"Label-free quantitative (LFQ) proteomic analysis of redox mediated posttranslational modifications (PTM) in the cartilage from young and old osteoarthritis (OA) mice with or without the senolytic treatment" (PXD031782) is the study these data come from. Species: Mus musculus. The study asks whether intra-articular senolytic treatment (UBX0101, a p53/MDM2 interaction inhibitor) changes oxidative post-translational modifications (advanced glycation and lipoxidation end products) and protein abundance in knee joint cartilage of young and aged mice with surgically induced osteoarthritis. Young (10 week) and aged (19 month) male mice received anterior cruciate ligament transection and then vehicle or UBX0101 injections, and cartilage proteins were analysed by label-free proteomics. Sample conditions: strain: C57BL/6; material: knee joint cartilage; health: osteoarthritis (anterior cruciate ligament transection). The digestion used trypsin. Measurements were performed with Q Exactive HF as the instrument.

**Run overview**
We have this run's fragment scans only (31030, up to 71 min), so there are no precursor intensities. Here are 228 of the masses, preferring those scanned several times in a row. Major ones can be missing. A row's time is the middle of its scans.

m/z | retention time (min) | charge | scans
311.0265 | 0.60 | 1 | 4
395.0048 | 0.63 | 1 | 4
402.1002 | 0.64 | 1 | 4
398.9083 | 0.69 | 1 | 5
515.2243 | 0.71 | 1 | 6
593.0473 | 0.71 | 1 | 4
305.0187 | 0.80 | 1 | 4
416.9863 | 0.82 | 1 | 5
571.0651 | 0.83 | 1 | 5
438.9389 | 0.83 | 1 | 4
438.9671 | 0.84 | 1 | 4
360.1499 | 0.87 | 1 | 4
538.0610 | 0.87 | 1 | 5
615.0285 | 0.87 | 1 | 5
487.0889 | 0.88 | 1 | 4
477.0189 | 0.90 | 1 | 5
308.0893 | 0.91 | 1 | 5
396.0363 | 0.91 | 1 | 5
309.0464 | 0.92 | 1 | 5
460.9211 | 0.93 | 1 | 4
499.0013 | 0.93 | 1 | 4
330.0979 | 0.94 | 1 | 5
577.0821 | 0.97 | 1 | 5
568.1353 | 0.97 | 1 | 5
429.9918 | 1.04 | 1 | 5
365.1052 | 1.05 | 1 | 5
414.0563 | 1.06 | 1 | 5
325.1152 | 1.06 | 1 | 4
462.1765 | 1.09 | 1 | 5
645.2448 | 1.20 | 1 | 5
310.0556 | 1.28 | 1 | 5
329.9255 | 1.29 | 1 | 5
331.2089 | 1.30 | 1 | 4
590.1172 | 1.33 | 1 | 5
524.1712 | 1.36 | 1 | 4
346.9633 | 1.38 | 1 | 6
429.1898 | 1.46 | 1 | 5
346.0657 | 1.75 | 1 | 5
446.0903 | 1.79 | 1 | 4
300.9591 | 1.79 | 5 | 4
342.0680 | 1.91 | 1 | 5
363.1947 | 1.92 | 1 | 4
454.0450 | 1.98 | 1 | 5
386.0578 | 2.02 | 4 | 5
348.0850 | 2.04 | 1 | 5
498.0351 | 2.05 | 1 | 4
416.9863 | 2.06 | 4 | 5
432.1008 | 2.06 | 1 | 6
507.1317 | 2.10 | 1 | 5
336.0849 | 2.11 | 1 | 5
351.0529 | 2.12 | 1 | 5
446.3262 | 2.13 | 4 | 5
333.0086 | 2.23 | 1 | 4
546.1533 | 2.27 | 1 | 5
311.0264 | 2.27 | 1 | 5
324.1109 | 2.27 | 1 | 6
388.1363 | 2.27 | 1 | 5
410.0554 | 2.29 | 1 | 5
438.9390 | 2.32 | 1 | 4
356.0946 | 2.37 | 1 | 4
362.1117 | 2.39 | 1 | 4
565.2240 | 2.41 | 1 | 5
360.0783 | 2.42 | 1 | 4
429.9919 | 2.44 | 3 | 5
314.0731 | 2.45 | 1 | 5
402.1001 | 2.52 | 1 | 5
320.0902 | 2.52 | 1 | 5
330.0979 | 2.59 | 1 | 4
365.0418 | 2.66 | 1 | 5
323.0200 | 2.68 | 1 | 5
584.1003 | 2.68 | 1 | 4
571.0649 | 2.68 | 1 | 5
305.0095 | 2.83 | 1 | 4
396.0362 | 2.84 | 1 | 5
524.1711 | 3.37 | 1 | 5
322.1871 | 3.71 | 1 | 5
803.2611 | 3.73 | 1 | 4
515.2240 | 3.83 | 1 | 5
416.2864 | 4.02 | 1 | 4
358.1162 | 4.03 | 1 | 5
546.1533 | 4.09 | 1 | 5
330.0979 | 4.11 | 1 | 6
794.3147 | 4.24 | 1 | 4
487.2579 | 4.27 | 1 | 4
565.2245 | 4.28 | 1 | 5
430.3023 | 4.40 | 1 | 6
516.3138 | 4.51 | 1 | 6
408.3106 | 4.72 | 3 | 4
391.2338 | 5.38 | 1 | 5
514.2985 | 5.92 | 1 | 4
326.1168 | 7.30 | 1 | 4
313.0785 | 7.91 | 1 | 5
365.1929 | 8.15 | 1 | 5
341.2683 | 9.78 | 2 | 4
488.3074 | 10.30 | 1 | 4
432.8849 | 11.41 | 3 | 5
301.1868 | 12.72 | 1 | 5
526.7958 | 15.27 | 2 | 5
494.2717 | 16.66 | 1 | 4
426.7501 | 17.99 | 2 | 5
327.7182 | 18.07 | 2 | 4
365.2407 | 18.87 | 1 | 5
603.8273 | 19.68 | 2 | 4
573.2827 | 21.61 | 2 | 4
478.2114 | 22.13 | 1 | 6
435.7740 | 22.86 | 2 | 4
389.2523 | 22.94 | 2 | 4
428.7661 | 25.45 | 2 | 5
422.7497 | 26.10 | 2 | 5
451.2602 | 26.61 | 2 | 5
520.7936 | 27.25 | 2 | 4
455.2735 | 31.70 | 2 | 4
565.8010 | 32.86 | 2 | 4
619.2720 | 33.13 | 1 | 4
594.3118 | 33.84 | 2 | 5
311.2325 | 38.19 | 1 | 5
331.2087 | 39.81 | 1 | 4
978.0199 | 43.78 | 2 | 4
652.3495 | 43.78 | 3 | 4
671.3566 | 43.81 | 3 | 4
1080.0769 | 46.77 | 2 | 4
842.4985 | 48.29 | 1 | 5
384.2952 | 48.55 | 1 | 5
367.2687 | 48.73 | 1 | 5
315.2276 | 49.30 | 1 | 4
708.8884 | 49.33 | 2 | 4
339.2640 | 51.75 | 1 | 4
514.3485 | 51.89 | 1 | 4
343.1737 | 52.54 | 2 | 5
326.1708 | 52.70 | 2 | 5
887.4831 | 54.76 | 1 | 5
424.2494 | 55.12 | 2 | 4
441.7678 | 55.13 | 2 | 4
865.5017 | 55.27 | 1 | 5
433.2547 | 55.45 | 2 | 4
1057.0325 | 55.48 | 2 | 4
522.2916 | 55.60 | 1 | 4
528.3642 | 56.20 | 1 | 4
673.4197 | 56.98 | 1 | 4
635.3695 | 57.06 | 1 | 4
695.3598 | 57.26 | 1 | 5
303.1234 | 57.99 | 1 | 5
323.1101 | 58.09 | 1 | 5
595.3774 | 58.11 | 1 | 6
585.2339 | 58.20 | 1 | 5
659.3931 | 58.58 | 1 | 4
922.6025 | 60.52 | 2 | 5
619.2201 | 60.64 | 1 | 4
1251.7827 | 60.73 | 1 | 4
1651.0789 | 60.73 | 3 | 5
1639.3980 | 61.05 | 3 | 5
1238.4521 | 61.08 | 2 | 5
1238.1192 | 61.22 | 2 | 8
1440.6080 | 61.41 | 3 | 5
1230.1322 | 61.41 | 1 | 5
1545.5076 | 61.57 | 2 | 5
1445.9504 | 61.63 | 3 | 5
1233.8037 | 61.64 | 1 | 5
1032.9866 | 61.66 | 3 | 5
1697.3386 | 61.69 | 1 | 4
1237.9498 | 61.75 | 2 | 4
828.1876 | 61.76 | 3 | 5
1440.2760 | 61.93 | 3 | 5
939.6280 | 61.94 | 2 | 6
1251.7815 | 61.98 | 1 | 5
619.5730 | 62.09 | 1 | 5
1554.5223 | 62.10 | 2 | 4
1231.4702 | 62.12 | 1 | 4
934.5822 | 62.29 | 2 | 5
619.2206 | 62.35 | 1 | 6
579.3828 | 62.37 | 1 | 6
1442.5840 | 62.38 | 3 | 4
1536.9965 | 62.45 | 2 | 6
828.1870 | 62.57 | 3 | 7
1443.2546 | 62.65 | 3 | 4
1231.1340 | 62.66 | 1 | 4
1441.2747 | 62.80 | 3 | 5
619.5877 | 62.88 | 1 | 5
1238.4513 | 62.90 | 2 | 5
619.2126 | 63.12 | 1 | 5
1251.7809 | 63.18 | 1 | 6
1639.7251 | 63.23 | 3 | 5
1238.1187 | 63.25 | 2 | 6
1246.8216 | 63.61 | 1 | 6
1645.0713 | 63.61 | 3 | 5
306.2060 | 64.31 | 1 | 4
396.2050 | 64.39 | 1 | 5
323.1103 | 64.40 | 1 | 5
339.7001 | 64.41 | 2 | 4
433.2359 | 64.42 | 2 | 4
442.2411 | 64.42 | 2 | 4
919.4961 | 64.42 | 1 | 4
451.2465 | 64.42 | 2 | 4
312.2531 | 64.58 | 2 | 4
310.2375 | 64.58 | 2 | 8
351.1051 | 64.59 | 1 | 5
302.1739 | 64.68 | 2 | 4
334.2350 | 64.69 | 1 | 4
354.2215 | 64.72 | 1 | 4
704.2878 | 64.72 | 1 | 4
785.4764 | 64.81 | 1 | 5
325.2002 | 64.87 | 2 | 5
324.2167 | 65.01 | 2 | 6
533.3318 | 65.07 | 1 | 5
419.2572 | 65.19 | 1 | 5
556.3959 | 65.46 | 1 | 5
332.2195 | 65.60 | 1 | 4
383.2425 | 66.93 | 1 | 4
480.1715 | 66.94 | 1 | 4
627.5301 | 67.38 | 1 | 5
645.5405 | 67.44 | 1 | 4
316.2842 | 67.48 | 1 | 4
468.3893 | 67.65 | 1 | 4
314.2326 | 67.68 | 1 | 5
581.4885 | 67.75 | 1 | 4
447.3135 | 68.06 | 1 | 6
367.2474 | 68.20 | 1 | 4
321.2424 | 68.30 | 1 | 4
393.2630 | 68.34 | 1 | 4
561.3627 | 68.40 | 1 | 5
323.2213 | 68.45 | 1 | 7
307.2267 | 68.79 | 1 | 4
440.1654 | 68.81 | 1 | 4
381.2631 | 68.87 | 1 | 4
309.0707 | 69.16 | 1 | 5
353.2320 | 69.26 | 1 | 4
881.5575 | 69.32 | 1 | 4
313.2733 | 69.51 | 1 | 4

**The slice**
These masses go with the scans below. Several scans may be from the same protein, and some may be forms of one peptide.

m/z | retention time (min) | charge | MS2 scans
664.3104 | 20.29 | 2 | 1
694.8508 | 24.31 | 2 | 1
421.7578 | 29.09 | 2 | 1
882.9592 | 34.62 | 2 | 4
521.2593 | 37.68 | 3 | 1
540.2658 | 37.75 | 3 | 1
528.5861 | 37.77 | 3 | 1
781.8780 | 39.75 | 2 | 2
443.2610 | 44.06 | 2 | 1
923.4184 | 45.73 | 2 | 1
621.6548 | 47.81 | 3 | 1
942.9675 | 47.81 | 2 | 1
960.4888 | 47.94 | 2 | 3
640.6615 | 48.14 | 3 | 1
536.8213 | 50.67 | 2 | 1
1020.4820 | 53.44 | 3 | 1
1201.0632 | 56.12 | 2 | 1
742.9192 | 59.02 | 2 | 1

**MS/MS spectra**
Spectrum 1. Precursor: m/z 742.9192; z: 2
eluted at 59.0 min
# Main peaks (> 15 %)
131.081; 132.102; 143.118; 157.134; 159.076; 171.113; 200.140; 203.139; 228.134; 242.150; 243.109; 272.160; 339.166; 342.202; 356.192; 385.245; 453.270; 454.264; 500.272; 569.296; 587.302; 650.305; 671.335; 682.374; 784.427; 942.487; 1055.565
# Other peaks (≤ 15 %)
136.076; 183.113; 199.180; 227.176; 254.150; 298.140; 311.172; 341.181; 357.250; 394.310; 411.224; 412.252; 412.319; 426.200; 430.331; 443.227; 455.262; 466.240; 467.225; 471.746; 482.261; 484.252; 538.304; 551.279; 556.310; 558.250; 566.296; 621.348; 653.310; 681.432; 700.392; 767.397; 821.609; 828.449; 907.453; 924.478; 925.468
Peak assignments: 132.10 = y_1; 203.14 = y_2; 159.08 = b_2; 272.16 = b_3; 385.25 = b_4; 500.27 = b_5; 587.30 = b_6; 700.39 = b_7; 828.45 = b_8; 942.49 = b_9; 1055.57 = b_10; 412.25 = y_4-H2O; 254.15 = b_3-H2O; 482.26 = b_5-H2O; 569.30 = b_6-H2O; 682.37 = b_7-H2O; 924.48 = b_9-H2O; 925.47 = b_9-NH3; 131.08 = a_2; 357.25 = a_4; 143.12 = int. VA-CO; 171.11 = int. VA; 199.18 = int. LL-CO; 200.14 = int. NL-CO; 227.18 = int. LL; 228.13 = int. NL; 242.15 = int. IQ; 243.11 = int. QN; 342.20 = int. LLD; 356.19 = int. IQN; 443.23 = int. SIQN; 455.26 = int. NLQV; 484.25 = int. QNLQ
Peptide call: SALLDSIQNLQVAL
Confidence in the match: secure, 99%

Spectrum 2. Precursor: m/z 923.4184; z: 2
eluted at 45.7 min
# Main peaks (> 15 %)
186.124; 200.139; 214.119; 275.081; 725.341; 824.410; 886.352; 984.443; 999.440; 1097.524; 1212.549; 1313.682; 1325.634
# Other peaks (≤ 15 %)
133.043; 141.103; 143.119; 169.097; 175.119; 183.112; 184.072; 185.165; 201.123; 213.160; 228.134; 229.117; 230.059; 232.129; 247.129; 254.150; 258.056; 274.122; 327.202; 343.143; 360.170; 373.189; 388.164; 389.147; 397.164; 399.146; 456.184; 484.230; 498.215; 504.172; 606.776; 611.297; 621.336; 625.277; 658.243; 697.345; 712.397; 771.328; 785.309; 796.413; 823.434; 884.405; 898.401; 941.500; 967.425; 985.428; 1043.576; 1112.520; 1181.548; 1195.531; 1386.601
Peak assignments: 247.13 = y_2; 214.12 = b_2; 327.20 = b_3; 725.34 = b_6; 824.41 = b_7; 984.44 = b_8; 1097.52 = b_9; 1212.55 = b_10; 606.78 = b_10++; 1325.63 = b_11; 229.12 = y_2-H2O; 504.17 = y_4-NH3; 1195.53 = b_10-NH3; 186.12 = a_2; 697.35 = a_6; 796.41 = a_7; 185.17 = int. VL-CO; 200.14 = int. NI-CO; 213.16 = int. VL; 228.13 = int. NI; 274.12 = int. C[Carbamidomethyl]L; 275.08 = int. C[Carbamidomethyl]N; 373.19 = int. VC[Carbamidomethyl]L; 388.16 = int. IC[Carbamidomethyl]N; 389.15 = int. C[Carbamidomethyl]LD; 397.16 = int. C[Carbamidomethyl]HV; 399.15 = int. TC[Carbamidomethyl]H; 498.22 = int. TC[Carbamidomethyl]HV; 133.04 = C(cam) immonium
Peptide call: NVLTC[Carbamidomethyl]HVC[Carbamidomethyl]LDIC[Carbamidomethyl]NID
Confidence in the match: secure, 99%

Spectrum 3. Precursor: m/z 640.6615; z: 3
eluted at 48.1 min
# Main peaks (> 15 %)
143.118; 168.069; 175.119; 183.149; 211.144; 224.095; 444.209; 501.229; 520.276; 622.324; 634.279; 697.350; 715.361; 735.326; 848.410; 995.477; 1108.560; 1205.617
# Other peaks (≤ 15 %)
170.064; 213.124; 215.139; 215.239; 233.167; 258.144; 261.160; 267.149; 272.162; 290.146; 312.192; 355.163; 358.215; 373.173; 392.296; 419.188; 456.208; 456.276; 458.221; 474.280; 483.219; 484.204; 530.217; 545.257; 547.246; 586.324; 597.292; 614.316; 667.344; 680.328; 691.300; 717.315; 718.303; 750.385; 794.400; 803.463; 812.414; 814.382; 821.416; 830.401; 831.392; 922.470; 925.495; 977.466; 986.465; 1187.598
Peak assignments: 175.12 = y_1; 290.15 = y_2; 419.19 = y_3; 547.25 = y_4; 634.28 = y_5; 735.33 = y_6; 848.41 = y_7; 995.48 = y_8; 1108.56 = y_9; 1205.62 = y_10; 258.14 = b_2; 373.17 = b_3; 444.21 = b_4; 501.23 = b_5; 614.32 = b_6; 715.36 = b_7; 812.41 = b_8; 925.50 = b_9; 530.22 = y_4-NH3; 717.32 = y_6-H2O; 718.30 = y_6-NH3; 830.40 = y_7-H2O; 977.47 = y_8-H2O; 1187.60 = y_10-H2O; 355.16 = b_3-H2O; 483.22 = b_5-H2O; 697.35 = b_7-H2O; 794.40 = b_8-H2O; 143.12 = a_1; 183.15 = int. PL-CO; 211.14 = int. PL; 215.14 = int. IT; 261.16 = int. LF; 272.16 = int. GIT; 312.19 = int. ITP
Peptide call: [Carbamidomethyl]-LSDAGITPLFLTSQEDR
Confidence in the match: favoured, 70%

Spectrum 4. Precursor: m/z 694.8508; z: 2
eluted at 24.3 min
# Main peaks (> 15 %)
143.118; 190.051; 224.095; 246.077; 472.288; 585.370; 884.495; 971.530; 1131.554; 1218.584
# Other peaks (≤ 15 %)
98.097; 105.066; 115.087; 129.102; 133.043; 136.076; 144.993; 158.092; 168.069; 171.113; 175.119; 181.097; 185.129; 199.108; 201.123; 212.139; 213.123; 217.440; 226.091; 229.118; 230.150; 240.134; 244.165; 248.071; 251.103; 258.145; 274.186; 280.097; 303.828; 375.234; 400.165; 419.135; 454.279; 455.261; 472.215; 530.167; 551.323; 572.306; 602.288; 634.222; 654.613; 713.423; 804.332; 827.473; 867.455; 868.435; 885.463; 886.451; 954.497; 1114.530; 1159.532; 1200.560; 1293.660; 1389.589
Peak assignments: 175.12 = y_1; 274.19 = y_2; 375.23 = y_3; 472.29 = y_4; 585.37 = y_5; 713.42 = y_6; 827.47 = y_7; 884.50 = y_8; 971.53 = y_9; 1131.55 = y_10; 1218.58 = y_11; 171.11 = b_1; 258.15 = b_2; 804.33 = b_7; 158.09 = y_1-NH3; 454.28 = y_4-H2O; 455.26 = y_4-NH3; 954.50 = y_9-NH3; 1114.53 = y_10-NH3; 240.13 = b_2-H2O; 400.17 = b_3-H2O; 143.12 = a_1; 230.15 = a_2; 181.10 = int. PT-H2O; 199.11 = int. PT; 201.12 = int. TV; 248.07 = int. SC[Carbamidomethyl]; 419.14 = int. C[Carbamidomethyl]SGN; 133.04 = C(cam) immonium
Peptide call: [Carbamidomethyl]-ISC[Carbamidomethyl]SGNQLPTVR
Confidence in the match: probable, 85%

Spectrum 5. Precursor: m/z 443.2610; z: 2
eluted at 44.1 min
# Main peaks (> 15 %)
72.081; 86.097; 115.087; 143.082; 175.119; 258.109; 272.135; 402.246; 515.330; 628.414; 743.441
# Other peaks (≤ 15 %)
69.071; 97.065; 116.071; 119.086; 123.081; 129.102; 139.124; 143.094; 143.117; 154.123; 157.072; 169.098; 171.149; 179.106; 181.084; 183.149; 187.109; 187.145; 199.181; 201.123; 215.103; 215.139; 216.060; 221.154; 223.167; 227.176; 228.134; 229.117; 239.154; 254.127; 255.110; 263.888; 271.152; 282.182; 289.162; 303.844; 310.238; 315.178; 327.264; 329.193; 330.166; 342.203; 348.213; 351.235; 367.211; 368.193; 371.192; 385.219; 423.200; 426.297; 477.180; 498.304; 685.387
Peak assignments: 175.12 = y_1; 289.16 = y_2; 402.25 = y_3; 515.33 = y_4; 628.41 = y_5; 743.44 = y_6; 143.08 = b_1; 258.11 = b_2; 371.19 = b_3; 271.15 = y_2-H2O; 272.14 = y_2-NH3; 385.22 = y_3-NH3; 498.30 = y_4-NH3; 115.09 = a_1; 199.18 = int. II-CO; 201.12 = int. DI-CO; 227.18 = int. II; 228.13 = int. LN; 229.12 = int. DI; 342.20 = int. DII; 72.08 = V immonium; 86.10 = L/I immonium
Peptide call: [Carbamyl]-VDIILNR
Confidence in the match: probable, 90%

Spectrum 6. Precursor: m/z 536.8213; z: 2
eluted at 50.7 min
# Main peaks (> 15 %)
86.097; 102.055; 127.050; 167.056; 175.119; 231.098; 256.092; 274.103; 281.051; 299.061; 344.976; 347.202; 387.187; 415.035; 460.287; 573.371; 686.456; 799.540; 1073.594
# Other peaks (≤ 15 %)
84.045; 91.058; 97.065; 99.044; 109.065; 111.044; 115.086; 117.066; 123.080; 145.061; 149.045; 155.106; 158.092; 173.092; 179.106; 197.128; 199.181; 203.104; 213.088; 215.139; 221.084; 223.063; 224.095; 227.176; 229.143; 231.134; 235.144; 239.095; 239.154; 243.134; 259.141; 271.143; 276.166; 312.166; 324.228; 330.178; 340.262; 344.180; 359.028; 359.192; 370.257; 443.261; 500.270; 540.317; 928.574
Peak assignments: 175.12 = y_1; 276.17 = y_2; 347.20 = y_3; 460.29 = y_4; 573.37 = y_5; 686.46 = y_6; 799.54 = y_7; 928.57 = y_8; 145.06 = b_1; 274.10 = b_2; 387.19 = b_3; 500.27 = b_4; 158.09 = y_1-NH3; 259.14 = y_2-NH3; 330.18 = y_3-NH3; 443.26 = y_4-NH3; 256.09 = b_2-H2O; 117.07 = a_1; 359.19 = a_3; 173.09 = int. AT; 199.18 = int. II-CO; 215.14 = int. EI-CO; 227.18 = int. II; 243.13 = int. EI; 84.05 = E-H2O immonium; 86.10 = L/I immonium; 102.06 = E immonium
Peptide call: [Carbamyl]-TEIIILATR
Confidence in the match: probable, 90%

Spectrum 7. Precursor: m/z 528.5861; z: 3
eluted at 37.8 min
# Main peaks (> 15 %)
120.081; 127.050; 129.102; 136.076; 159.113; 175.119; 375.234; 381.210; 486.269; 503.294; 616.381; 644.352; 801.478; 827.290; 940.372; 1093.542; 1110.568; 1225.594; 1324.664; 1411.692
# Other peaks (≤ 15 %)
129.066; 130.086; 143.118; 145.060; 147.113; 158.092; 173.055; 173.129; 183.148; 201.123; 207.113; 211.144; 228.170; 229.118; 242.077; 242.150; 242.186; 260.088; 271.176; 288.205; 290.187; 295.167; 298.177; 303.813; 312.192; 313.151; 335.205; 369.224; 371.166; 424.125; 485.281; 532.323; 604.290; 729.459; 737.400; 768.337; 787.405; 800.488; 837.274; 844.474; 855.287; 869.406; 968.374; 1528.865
Peak assignments: 175.12 = y_1; 288.21 = y_2; 375.23 = y_3; 503.29 = y_4; 616.38 = y_5; 729.46 = y_6; 800.49 = y_7; 1225.59 = y_10; 1324.66 = y_11; 1411.69 = y_12; 173.06 = b_2; 260.09 = b_3; 855.29 = b_8; 968.37 = b_9; 158.09 = y_1-NH3; 271.18 = y_2-NH3; 485.28 = y_4-H2O; 486.27 = y_4-NH3; 604.29 = y_10-H2O++; 242.08 = b_3-H2O; 837.27 = b_8-H2O; 145.06 = a_2; 827.29 = a_8; 173.13 = int. SI-CO; 201.12 = int. SI; 242.15 = int. IQ
Peptide call: GDSVDQC[Carbamidomethyl]ALIQSIR + a sodium ion in place of a proton (+21.982 Da) (site open)
Confidence in the match: probable, 90%

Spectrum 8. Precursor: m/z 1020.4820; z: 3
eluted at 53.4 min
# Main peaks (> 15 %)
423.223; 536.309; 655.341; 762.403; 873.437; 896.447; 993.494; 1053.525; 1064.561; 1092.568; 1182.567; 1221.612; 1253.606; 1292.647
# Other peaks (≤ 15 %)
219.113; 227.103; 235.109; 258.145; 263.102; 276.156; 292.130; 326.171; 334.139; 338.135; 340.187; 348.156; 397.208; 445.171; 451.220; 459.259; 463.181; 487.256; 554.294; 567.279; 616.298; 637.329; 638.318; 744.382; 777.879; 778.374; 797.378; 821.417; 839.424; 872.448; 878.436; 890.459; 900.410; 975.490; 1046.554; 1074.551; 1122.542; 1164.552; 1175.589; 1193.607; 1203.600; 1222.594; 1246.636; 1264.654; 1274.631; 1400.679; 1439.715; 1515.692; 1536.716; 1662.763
Peak assignments: 276.16 = y_2; 423.22 = y_3; 536.31 = y_4; 762.40 = y_6; 890.46 = y_7; 1053.53 = y_8; 1182.57 = y_9; 1253.61 = y_10; 1400.68 = y_11; 1515.69 = y_12; 1662.76 = y_13; 258.15 = y_2-H2O; 744.38 = y_6-H2O; 872.45 = y_7-H2O; 873.44 = y_7-NH3; 1164.55 = y_9-H2O; 219.11 = int. AF; 227.10 = int. PE; 235.11 = int. FD-CO; 263.10 = int. FD; 292.13 = int. YQ; 326.17 = int. PVE; 334.14 = int. AFD; 340.19 = int. PEL; 348.16 = int. EAF; 397.21 = int. PVEA; 463.18 = int. EAFD; 487.26 = int. PELF; 567.28 = int. PSGPVE; 616.30 = int. PELFE
Peptide call: [Carbamidomethyl]-VSVMANTPSGPVEAFDFAEYQPELFEK
Confidence in the match: outside chance, 25%

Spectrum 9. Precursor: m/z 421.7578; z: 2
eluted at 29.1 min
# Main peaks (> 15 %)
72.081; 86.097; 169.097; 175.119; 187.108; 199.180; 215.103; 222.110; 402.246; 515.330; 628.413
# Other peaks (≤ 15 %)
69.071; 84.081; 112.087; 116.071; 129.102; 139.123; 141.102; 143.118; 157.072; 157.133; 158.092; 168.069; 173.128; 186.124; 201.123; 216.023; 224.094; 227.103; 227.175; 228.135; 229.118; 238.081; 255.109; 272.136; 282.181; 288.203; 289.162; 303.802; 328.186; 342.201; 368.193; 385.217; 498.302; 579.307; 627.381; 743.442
Against scan 5, this peptide measures about 43.01 Da lighter. Recurring here: scan 5's y_1, y_2, y_3, y_4, y_5 and y_6. Shifted by that mass: scan 5's b_2 to 215.10, b_3 to 328.19.
Peak assignments: 175.12 = y_1; 289.16 = y_2; 402.25 = y_3; 515.33 = y_4; 628.41 = y_5; 743.44 = y_6; 215.10 = b_2; 328.19 = b_3; 158.09 = y_1-NH3; 272.14 = y_2-NH3; 385.22 = y_3-NH3; 498.30 = y_4-NH3; 187.11 = a_2; 199.18 = int. II-CO; 201.12 = int. DI-CO; 227.18 = int. II; 228.14 = int. LN; 229.12 = int. DI; 342.20 = int. DII; 72.08 = V immonium; 86.10 = L/I immonium; 112.09 = R-NH3 immonium
Peptide call: VDIILNR
Confidence in the match: secure, 99%

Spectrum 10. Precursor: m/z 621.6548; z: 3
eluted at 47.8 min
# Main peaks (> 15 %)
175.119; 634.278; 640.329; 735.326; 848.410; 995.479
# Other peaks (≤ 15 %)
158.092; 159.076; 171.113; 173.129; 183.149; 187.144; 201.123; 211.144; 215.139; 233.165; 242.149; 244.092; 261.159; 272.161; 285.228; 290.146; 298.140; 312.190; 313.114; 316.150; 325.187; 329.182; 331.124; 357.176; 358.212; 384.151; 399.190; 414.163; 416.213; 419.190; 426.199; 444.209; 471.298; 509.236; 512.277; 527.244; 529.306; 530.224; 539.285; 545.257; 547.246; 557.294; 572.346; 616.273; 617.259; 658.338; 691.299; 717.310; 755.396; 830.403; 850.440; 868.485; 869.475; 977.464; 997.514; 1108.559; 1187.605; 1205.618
Peak assignments: 175.12 = y_1; 290.15 = y_2; 419.19 = y_3; 547.25 = y_4; 634.28 = y_5; 735.33 = y_6; 848.41 = y_7; 995.48 = y_8; 1108.56 = y_9; 1205.62 = y_10; 201.12 = b_2; 316.15 = b_3; 444.21 = b_5; 557.29 = b_6; 658.34 = b_7; 755.40 = b_8; 868.49 = b_9; 158.09 = y_1-NH3; 530.22 = y_4-NH3; 616.27 = y_5-H2O; 717.31 = y_6-H2O; 830.40 = y_7-H2O; 977.46 = y_8-H2O; 1187.61 = y_10-H2O; 298.14 = b_3-H2O; 426.20 = b_5-H2O; 539.29 = b_6-H2O; 640.33 = b_7-H2O; 173.13 = a_2; 416.21 = a_5; 171.11 = int. GI; 183.15 = int. PL-CO; 187.14 = int. IT-CO; 211.14 = int. PL; 215.14 = int. IT; 233.17 = int. LF-CO; 242.15 = int. AGI; 244.09 = int. DAG; 261.16 = int. LF; 272.16 = int. GIT; 312.19 = int. ITP; 331.12 = int. SDAG; 357.18 = int. DAGI; 358.21 = int. PLF; 471.30 = int. PLFL; 572.35 = int. PLFLT
Peptide call: LSDAGITPLFLTSQEDR
Confidence in the match: secure, 99%

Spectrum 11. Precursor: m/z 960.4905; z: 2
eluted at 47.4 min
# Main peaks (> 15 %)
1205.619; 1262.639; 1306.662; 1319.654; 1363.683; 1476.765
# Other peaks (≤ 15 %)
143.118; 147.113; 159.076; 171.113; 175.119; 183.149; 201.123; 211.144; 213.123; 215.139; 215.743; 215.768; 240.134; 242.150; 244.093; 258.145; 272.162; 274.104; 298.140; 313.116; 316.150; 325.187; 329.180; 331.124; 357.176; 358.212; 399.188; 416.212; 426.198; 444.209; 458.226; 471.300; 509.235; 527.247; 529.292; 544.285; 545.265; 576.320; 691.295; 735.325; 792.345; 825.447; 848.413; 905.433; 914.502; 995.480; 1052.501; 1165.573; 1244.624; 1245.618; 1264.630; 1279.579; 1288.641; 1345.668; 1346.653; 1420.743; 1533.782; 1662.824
Peak assignments: 175.12 = y_1; 691.30 = y_5; 792.35 = y_6; 905.43 = y_7; 1052.50 = y_8; 1165.57 = y_9; 1262.64 = y_10; 1363.68 = y_11; 1476.77 = y_12; 1533.78 = y_13; 201.12 = b_2; 316.15 = b_3; 444.21 = b_5; 1244.62 = y_10-H2O; 1245.62 = y_10-NH3; 1345.67 = y_11-H2O; 1346.65 = y_11-NH3; 298.14 = b_3-H2O; 426.20 = b_5-H2O; 416.21 = a_5; 143.12 = int. GI-CO; 171.11 = int. GI; 183.15 = int. PL-CO; 211.14 = int. PL; 215.14 = int. IT; 242.15 = int. AGI; 244.09 = int. DAG; 272.16 = int. GIT; 274.10 = int. SDA; 331.12 = int. SDAG; 357.18 = int. DAGI; 358.21 = int. PLF
Peptide call: LSDAGITPLFLTSQE[Carbamidomethyl]DR
Confidence in the match: uncertain, 45%
Alternative assignments: LSDAGITPLFLTSQED[Carbamidomethyl]R (outside chance, 30%)

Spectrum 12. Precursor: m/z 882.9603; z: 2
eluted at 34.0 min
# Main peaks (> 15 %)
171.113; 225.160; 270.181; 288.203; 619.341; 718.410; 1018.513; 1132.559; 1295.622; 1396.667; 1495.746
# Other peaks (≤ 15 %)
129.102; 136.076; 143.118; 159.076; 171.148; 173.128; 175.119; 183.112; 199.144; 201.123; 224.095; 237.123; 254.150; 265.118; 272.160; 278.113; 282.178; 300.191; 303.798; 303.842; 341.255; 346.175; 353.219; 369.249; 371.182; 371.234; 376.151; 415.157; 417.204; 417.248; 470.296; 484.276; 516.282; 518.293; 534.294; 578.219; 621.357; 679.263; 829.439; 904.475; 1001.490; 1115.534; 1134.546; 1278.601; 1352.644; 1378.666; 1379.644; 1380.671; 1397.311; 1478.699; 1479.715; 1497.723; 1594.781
Peak assignments: 175.12 = y_1; 288.20 = y_2; 417.25 = y_3; 518.29 = y_4; 619.34 = y_5; 718.41 = y_6; 904.48 = y_7; 1018.51 = y_8; 1132.56 = y_9; 1295.62 = y_10; 1396.67 = y_11; 1495.75 = y_12; 171.11 = b_2; 270.18 = b_3; 369.25 = b_4; 470.30 = b_5; 1001.49 = y_8-NH3; 1115.53 = y_9-NH3; 1278.60 = y_10-NH3; 1378.67 = y_11-H2O; 1379.64 = y_11-NH3; 1478.70 = y_12-NH3; 143.12 = a_2; 341.26 = a_4; 171.15 = int. VV-CO; 173.13 = int. VT-CO; 183.11 = int. VT-H2O; 199.14 = int. VV; 201.12 = int. VT; 237.12 = int. TY-CO; 265.12 = int. TY; 278.11 = int. YN; 282.18 = int. VVT-H2O; 300.19 = int. VVT; 415.16 = int. NNE[Carbamidomethyl]; 578.22 = int. YNNE[Carbamidomethyl]; 136.08 = Y immonium
Peptide call: VAVVTYNNE[Carbamidomethyl]VTTEIR
Confidence in the match: probable, 90%

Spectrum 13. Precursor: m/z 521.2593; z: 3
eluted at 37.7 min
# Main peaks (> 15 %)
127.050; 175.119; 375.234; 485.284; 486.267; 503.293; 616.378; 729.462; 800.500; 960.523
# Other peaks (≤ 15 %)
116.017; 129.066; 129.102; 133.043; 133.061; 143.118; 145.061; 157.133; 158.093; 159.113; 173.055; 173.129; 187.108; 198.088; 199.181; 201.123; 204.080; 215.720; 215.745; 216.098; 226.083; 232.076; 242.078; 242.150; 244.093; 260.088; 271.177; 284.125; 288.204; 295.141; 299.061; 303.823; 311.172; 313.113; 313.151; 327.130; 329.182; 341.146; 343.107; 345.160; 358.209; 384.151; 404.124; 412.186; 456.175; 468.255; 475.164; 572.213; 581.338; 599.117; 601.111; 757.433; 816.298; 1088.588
Compared with scan 7, this peptide measures about 21.98 Da lighter. Shared peaks include that scan's b_3, y_1, y_2, y_3, y_4, y_5, y_6 and y_7.
Peak assignments: 175.12 = y_1; 288.20 = y_2; 375.23 = y_3; 503.29 = y_4; 616.38 = y_5; 729.46 = y_6; 800.50 = y_7; 960.52 = y_8; 1088.59 = y_9; 173.06 = b_2; 260.09 = b_3; 158.09 = y_1-NH3; 271.18 = y_2-NH3; 358.21 = y_3-NH3; 485.28 = y_4-H2O; 486.27 = y_4-NH3; 242.08 = b_3-H2O; 341.15 = b_4-H2O; 456.18 = b_5-H2O; 145.06 = a_2; 159.11 = int. SV-CO; 173.13 = int. SI-CO; 187.11 = int. SV; 198.09 = int. QS-H2O; 201.12 = int. SI; 204.08 = int. C[Carbamidomethyl]A-CO; 216.10 = int. QS; 232.08 = int. C[Carbamidomethyl]A; 242.15 = int. IQ; 244.09 = int. DQ; 311.17 = int. IQS-H2O; 329.18 = int. IQS; 345.16 = int. C[Carbamidomethyl]AL; 404.12 = int. DQC[Carbamidomethyl]; 475.16 = int. DQC[Carbamidomethyl]A; 133.04 = C(cam) immonium
Peptide call: GDSVDQC[Carbamidomethyl]ALIQSIR
Confidence in the match: secure, 99%

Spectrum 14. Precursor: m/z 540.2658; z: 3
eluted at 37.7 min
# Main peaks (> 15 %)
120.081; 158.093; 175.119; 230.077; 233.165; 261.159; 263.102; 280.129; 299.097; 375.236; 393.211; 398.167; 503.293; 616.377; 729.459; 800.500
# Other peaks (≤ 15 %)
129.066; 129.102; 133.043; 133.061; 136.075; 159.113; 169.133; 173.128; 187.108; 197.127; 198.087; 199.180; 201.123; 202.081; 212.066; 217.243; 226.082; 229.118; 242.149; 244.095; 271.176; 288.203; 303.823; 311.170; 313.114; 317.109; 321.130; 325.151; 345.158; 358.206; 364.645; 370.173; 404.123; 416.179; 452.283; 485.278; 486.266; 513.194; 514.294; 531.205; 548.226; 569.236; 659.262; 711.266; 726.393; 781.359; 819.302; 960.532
Relative to scan 13, this peptide measures about 57.02 Da heavier. Recurring here: scan 13's y_1, y_2, y_3, y_4, y_5, y_6, y_7 and y_8. Shifted by that mass: that scan's b_2 to 230.08, b_3 to 317.11.
Peak assignments: 175.12 = y_1; 288.20 = y_2; 375.24 = y_3; 503.29 = y_4; 616.38 = y_5; 729.46 = y_6; 800.50 = y_7; 960.53 = y_8; 230.08 = b_2; 317.11 = b_3; 416.18 = b_4; 531.21 = b_5; 659.26 = b_6; 819.30 = b_7; 158.09 = y_1-NH3; 271.18 = y_2-NH3; 358.21 = y_3-NH3; 485.28 = y_4-H2O; 486.27 = y_4-NH3; 212.07 = b_2-H2O; 299.10 = b_3-H2O; 398.17 = b_4-H2O; 513.19 = b_5-H2O; 202.08 = a_2; 159.11 = int. SV-CO; 173.13 = int. SI-CO; 187.11 = int. SV; 201.12 = int. SI; 242.15 = int. IQ; 244.10 = int. DQ; 345.16 = int. C[Carbamidomethyl]AL; 404.12 = int. DQC[Carbamidomethyl]; 133.04 = C(cam) immonium
Peptide call: [Carbamidomethyl]-GDSVDQC[Carbamidomethyl]ALIQSIR
Confidence in the match: favoured, 70%

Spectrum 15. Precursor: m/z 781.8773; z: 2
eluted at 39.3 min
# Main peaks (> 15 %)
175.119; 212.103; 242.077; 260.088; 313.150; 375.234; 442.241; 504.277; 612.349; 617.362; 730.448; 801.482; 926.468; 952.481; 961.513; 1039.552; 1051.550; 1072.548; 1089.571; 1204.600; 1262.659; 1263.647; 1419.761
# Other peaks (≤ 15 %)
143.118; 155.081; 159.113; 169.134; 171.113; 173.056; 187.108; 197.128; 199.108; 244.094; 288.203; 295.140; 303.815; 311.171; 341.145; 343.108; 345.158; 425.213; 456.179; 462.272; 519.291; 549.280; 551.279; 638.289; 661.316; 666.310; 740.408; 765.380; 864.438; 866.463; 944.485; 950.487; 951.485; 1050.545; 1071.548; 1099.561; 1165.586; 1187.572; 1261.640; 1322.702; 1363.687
Relative to scan 13, the neutral mass is about 0.98 Da heavier. Shared peaks include scan 13's b_2, b_3, y_1, y_2 and y_3. Moved by the same mass: that scan's y_4 to 504.28, y_5 to 617.36, y_6 to 730.45, y_7 to 801.48, y_8 to 961.51.
Peak assignments: 175.12 = y_1; 288.20 = y_2; 375.23 = y_3; 504.28 = y_4; 617.36 = y_5; 730.45 = y_6; 801.48 = y_7; 961.51 = y_8; 1089.57 = y_9; 1204.60 = y_10; 173.06 = b_2; 260.09 = b_3; 944.49 = y_8-NH3; 1072.55 = y_9-NH3; 1187.57 = y_10-NH3; 242.08 = b_3-H2O; 341.15 = b_4-H2O; 159.11 = int. SV-CO; 187.11 = int. SV; 244.09 = int. DQ; 345.16 = int. C[Carbamidomethyl]AL
Peptide call: GDSVDQC[Carbamidomethyl]ALIQ[Deamidated]SIR
Confidence in the match: secure, 99%

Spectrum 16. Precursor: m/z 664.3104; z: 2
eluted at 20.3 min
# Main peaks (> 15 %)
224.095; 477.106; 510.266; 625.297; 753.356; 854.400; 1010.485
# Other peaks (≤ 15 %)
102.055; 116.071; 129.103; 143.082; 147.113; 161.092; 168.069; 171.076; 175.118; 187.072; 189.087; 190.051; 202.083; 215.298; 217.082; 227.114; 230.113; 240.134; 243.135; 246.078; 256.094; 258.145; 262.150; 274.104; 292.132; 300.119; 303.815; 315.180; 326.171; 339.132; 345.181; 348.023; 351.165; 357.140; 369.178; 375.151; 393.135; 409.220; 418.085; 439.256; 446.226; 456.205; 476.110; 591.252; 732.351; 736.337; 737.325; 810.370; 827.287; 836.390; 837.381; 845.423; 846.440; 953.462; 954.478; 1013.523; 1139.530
Peak assignments: 175.12 = y_1; 262.15 = y_2; 409.22 = y_3; 510.27 = y_4; 625.30 = y_5; 753.36 = y_6; 854.40 = y_7; 953.46 = y_8; 1010.49 = y_9; 1139.53 = y_10; 189.09 = b_2; 375.15 = b_4; 836.39 = y_7-H2O; 837.38 = y_7-NH3; 171.08 = b_2-H2O; 300.12 = b_3-H2O; 357.14 = b_4-H2O; 456.21 = b_5-H2O; 161.09 = a_2; 187.07 = int. EG; 217.08 = int. SE; 230.11 = int. TQ; 240.13 = int. GVT-H2O; 256.09 = int. SEG-H2O; 258.15 = int. GVT; 274.10 = int. SEG; 102.06 = E immonium
Peptide call: TSEGVTQDTFSR
Confidence in the match: secure, 99%

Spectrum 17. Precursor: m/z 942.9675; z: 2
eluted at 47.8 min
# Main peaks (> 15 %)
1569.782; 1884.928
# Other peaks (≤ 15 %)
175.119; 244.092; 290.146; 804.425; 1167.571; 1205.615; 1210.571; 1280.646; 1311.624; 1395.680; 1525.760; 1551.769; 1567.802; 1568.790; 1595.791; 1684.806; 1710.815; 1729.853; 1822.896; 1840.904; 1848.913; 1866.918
Peak assignments: 175.12 = y_1; 290.15 = y_2; 1205.62 = y_10; 1684.81 = y_15; 1595.79 = b_15; 1710.82 = b_16; 1567.80 = a_15; 1884.93 = parent
Peptide call: LSDAGITPLFLTSQEDR with a sodium ion in place of a proton (+21.982 Da) (unlocalised)
Confidence in the match: uncertain, 40%
Alternative assignments: AQSERIRTYNFTQDR (outside chance, 15%)

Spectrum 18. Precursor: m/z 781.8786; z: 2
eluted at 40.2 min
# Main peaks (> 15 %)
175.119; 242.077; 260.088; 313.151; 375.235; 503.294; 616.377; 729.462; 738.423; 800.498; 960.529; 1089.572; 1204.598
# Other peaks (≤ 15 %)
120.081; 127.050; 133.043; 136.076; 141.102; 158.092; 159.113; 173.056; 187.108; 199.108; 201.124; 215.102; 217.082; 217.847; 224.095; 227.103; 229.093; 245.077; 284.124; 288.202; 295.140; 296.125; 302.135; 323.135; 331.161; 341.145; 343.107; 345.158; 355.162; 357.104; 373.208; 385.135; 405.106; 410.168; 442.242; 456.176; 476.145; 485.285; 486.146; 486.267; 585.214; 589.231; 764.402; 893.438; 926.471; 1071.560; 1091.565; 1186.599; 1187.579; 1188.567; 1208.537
The same precursor as scan 15. A modification may sit on another residue here, which would move the fragments between the two sites. Shared peaks include that scan's b_2, b_3, y_1, y_2, y_3, y_9 and y_10.
Peak assignments: 175.12 = y_1; 288.20 = y_2; 375.24 = y_3; 503.29 = y_4; 616.38 = y_5; 729.46 = y_6; 800.50 = y_7; 960.53 = y_8; 1089.57 = y_9; 1204.60 = y_10; 173.06 = b_2; 260.09 = b_3; 158.09 = y_1-NH3; 485.29 = y_4-H2O; 486.27 = y_4-NH3; 1071.56 = y_9-H2O; 1187.58 = y_10-NH3; 242.08 = b_3-H2O; 341.15 = b_4-H2O; 456.18 = b_5-H2O; 585.21 = b_6-H2O; 159.11 = int. SV-CO; 187.11 = int. SV; 201.12 = int. SI; 215.10 = int. VD; 217.08 = int. DQ[Deamidated]-CO; 245.08 = int. DQ[Deamidated]; 284.12 = int. DSV-H2O; 302.14 = int. DSV; 345.16 = int. C[Carbamidomethyl]AL; 405.11 = int. DQ[Deamidated]C[Carbamidomethyl]; 476.15 = int. DQ[Deamidated]C[Carbamidomethyl]A; 133.04 = C(cam) immonium
Peptide call: GDSVDQ[Deamidated]C[Carbamidomethyl]ALIQSIR
Confidence in the match: secure, 99%

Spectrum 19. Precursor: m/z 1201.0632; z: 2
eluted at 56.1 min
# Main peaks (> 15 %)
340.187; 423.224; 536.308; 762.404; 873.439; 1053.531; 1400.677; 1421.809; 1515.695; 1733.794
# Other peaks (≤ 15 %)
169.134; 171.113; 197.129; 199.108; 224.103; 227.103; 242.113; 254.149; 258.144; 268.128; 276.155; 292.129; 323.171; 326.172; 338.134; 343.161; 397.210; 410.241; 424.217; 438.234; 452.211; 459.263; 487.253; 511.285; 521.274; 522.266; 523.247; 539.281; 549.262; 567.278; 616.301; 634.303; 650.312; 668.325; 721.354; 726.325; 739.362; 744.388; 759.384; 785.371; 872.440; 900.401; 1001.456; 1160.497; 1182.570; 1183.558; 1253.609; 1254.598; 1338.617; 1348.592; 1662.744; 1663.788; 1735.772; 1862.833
Peak assignments: 276.16 = y_2; 423.22 = y_3; 536.31 = y_4; 762.40 = y_6; 1053.53 = y_8; 1182.57 = y_9; 1253.61 = y_10; 1400.68 = y_11; 1515.70 = y_12; 1662.74 = y_13; 1733.79 = y_14; 1862.83 = y_15; 199.11 = b_2; 343.16 = b_4; 539.28 = b_6; 668.33 = b_7; 739.36 = b_8; 1001.46 = b_10; 1348.59 = b_13; 744.39 = y_6-H2O; 872.44 = y_7-H2O; 873.44 = y_7-NH3; 268.13 = b_3-H2O; 521.27 = b_6-H2O; 650.31 = b_7-H2O; 721.35 = b_8-H2O; 171.11 = a_2; 258.14 = a_3; 511.29 = a_6; 169.13 = int. PV-CO; 197.13 = int. PV; 224.10 = int. PSG-H2O; 227.10 = int. PE; 242.11 = int. PSG; 254.15 = int. GPV; 292.13 = int. YQ; 326.17 = int. PVE; 340.19 = int. PEL; 397.21 = int. PVEA; 438.23 = int. PSGPV; 487.25 = int. PELF; 567.28 = int. PSGPVE; 616.30 = int. PELFE
Peptide call: TPSGPVEAFDFAEYQPELFEK
Confidence in the match: secure, 99%

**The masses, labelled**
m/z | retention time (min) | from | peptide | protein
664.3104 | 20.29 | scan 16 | TSEGVTQDTFSR | Col6a3
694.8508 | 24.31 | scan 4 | [Carbamidomethyl]-ISC[Carbamidomethyl]SGNQLPTVR | Col6a3
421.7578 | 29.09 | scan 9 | VDIILNR | Col6a3
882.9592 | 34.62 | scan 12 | VAVVTYNNE[Carbamidomethyl]VTTEIR | Col6a3
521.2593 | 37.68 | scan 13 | GDSVDQC[Carbamidomethyl]ALIQSIR | Col6a3
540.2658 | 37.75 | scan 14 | [Carbamidomethyl]-GDSVDQC[Carbamidomethyl]ALIQSIR (uncertain) | Col6a3, if the peptide is right
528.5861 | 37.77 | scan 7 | GDSVDQC[Carbamidomethyl]ALIQSIR and a sodium ion in place of a proton (+21.982 Da), position not fixed by the fragments | Col6a3
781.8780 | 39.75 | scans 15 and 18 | GDSVDQ[Deamidated]C[Carbamidomethyl]ALIQSIR | Col6a3
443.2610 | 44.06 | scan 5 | [Carbamyl]-VDIILNR | Col6a3
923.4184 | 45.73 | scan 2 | NVLTC[Carbamidomethyl]HVC[Carbamidomethyl]LDIC[Carbamidomethyl]NID | Col6a3
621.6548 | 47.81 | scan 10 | LSDAGITPLFLTSQEDR | Col6a3
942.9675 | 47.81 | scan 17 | LSDAGITPLFLTSQEDR, carrying a sodium ion in place of a proton (+21.982 Da) at an undetermined site (only a guess) | Col6a3, if the peptide is right
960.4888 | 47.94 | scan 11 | LSDAGITPLFLTSQE[Carbamidomethyl]DR (only a guess) | Col6a3, if the peptide is right
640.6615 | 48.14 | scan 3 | [Carbamidomethyl]-LSDAGITPLFLTSQEDR (uncertain) | Col6a3, if the peptide is right
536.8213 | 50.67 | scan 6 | [Carbamyl]-TEIIILATR | Rps3
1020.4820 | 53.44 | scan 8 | [Carbamidomethyl]-VSVMANTPSGPVEAFDFAEYQPELFEK (only a guess) | Col6a3, if the peptide is right
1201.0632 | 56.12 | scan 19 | TPSGPVEAFDFAEYQPELFEK | Col6a3
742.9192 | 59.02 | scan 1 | SALLDSIQNLQVAL | Col6a3

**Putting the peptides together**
- Scans 1, 2, 4, 5, 7, 9, 10, 12, 13, 15, 16, 18 and 19: 9 peptides of Collagen alpha-3(VI) chain (Col6a3, E9PWQ3). These scans cover residues 1859-1865, 1872-1883, 1890-1910, 2368-2381, 2406-2417, 2442-2456, 2464-2477, 2530-2546 and 2577-2591 of its 3284 residues. Scans 3, 8, 11, 14 and 17 may belong here too.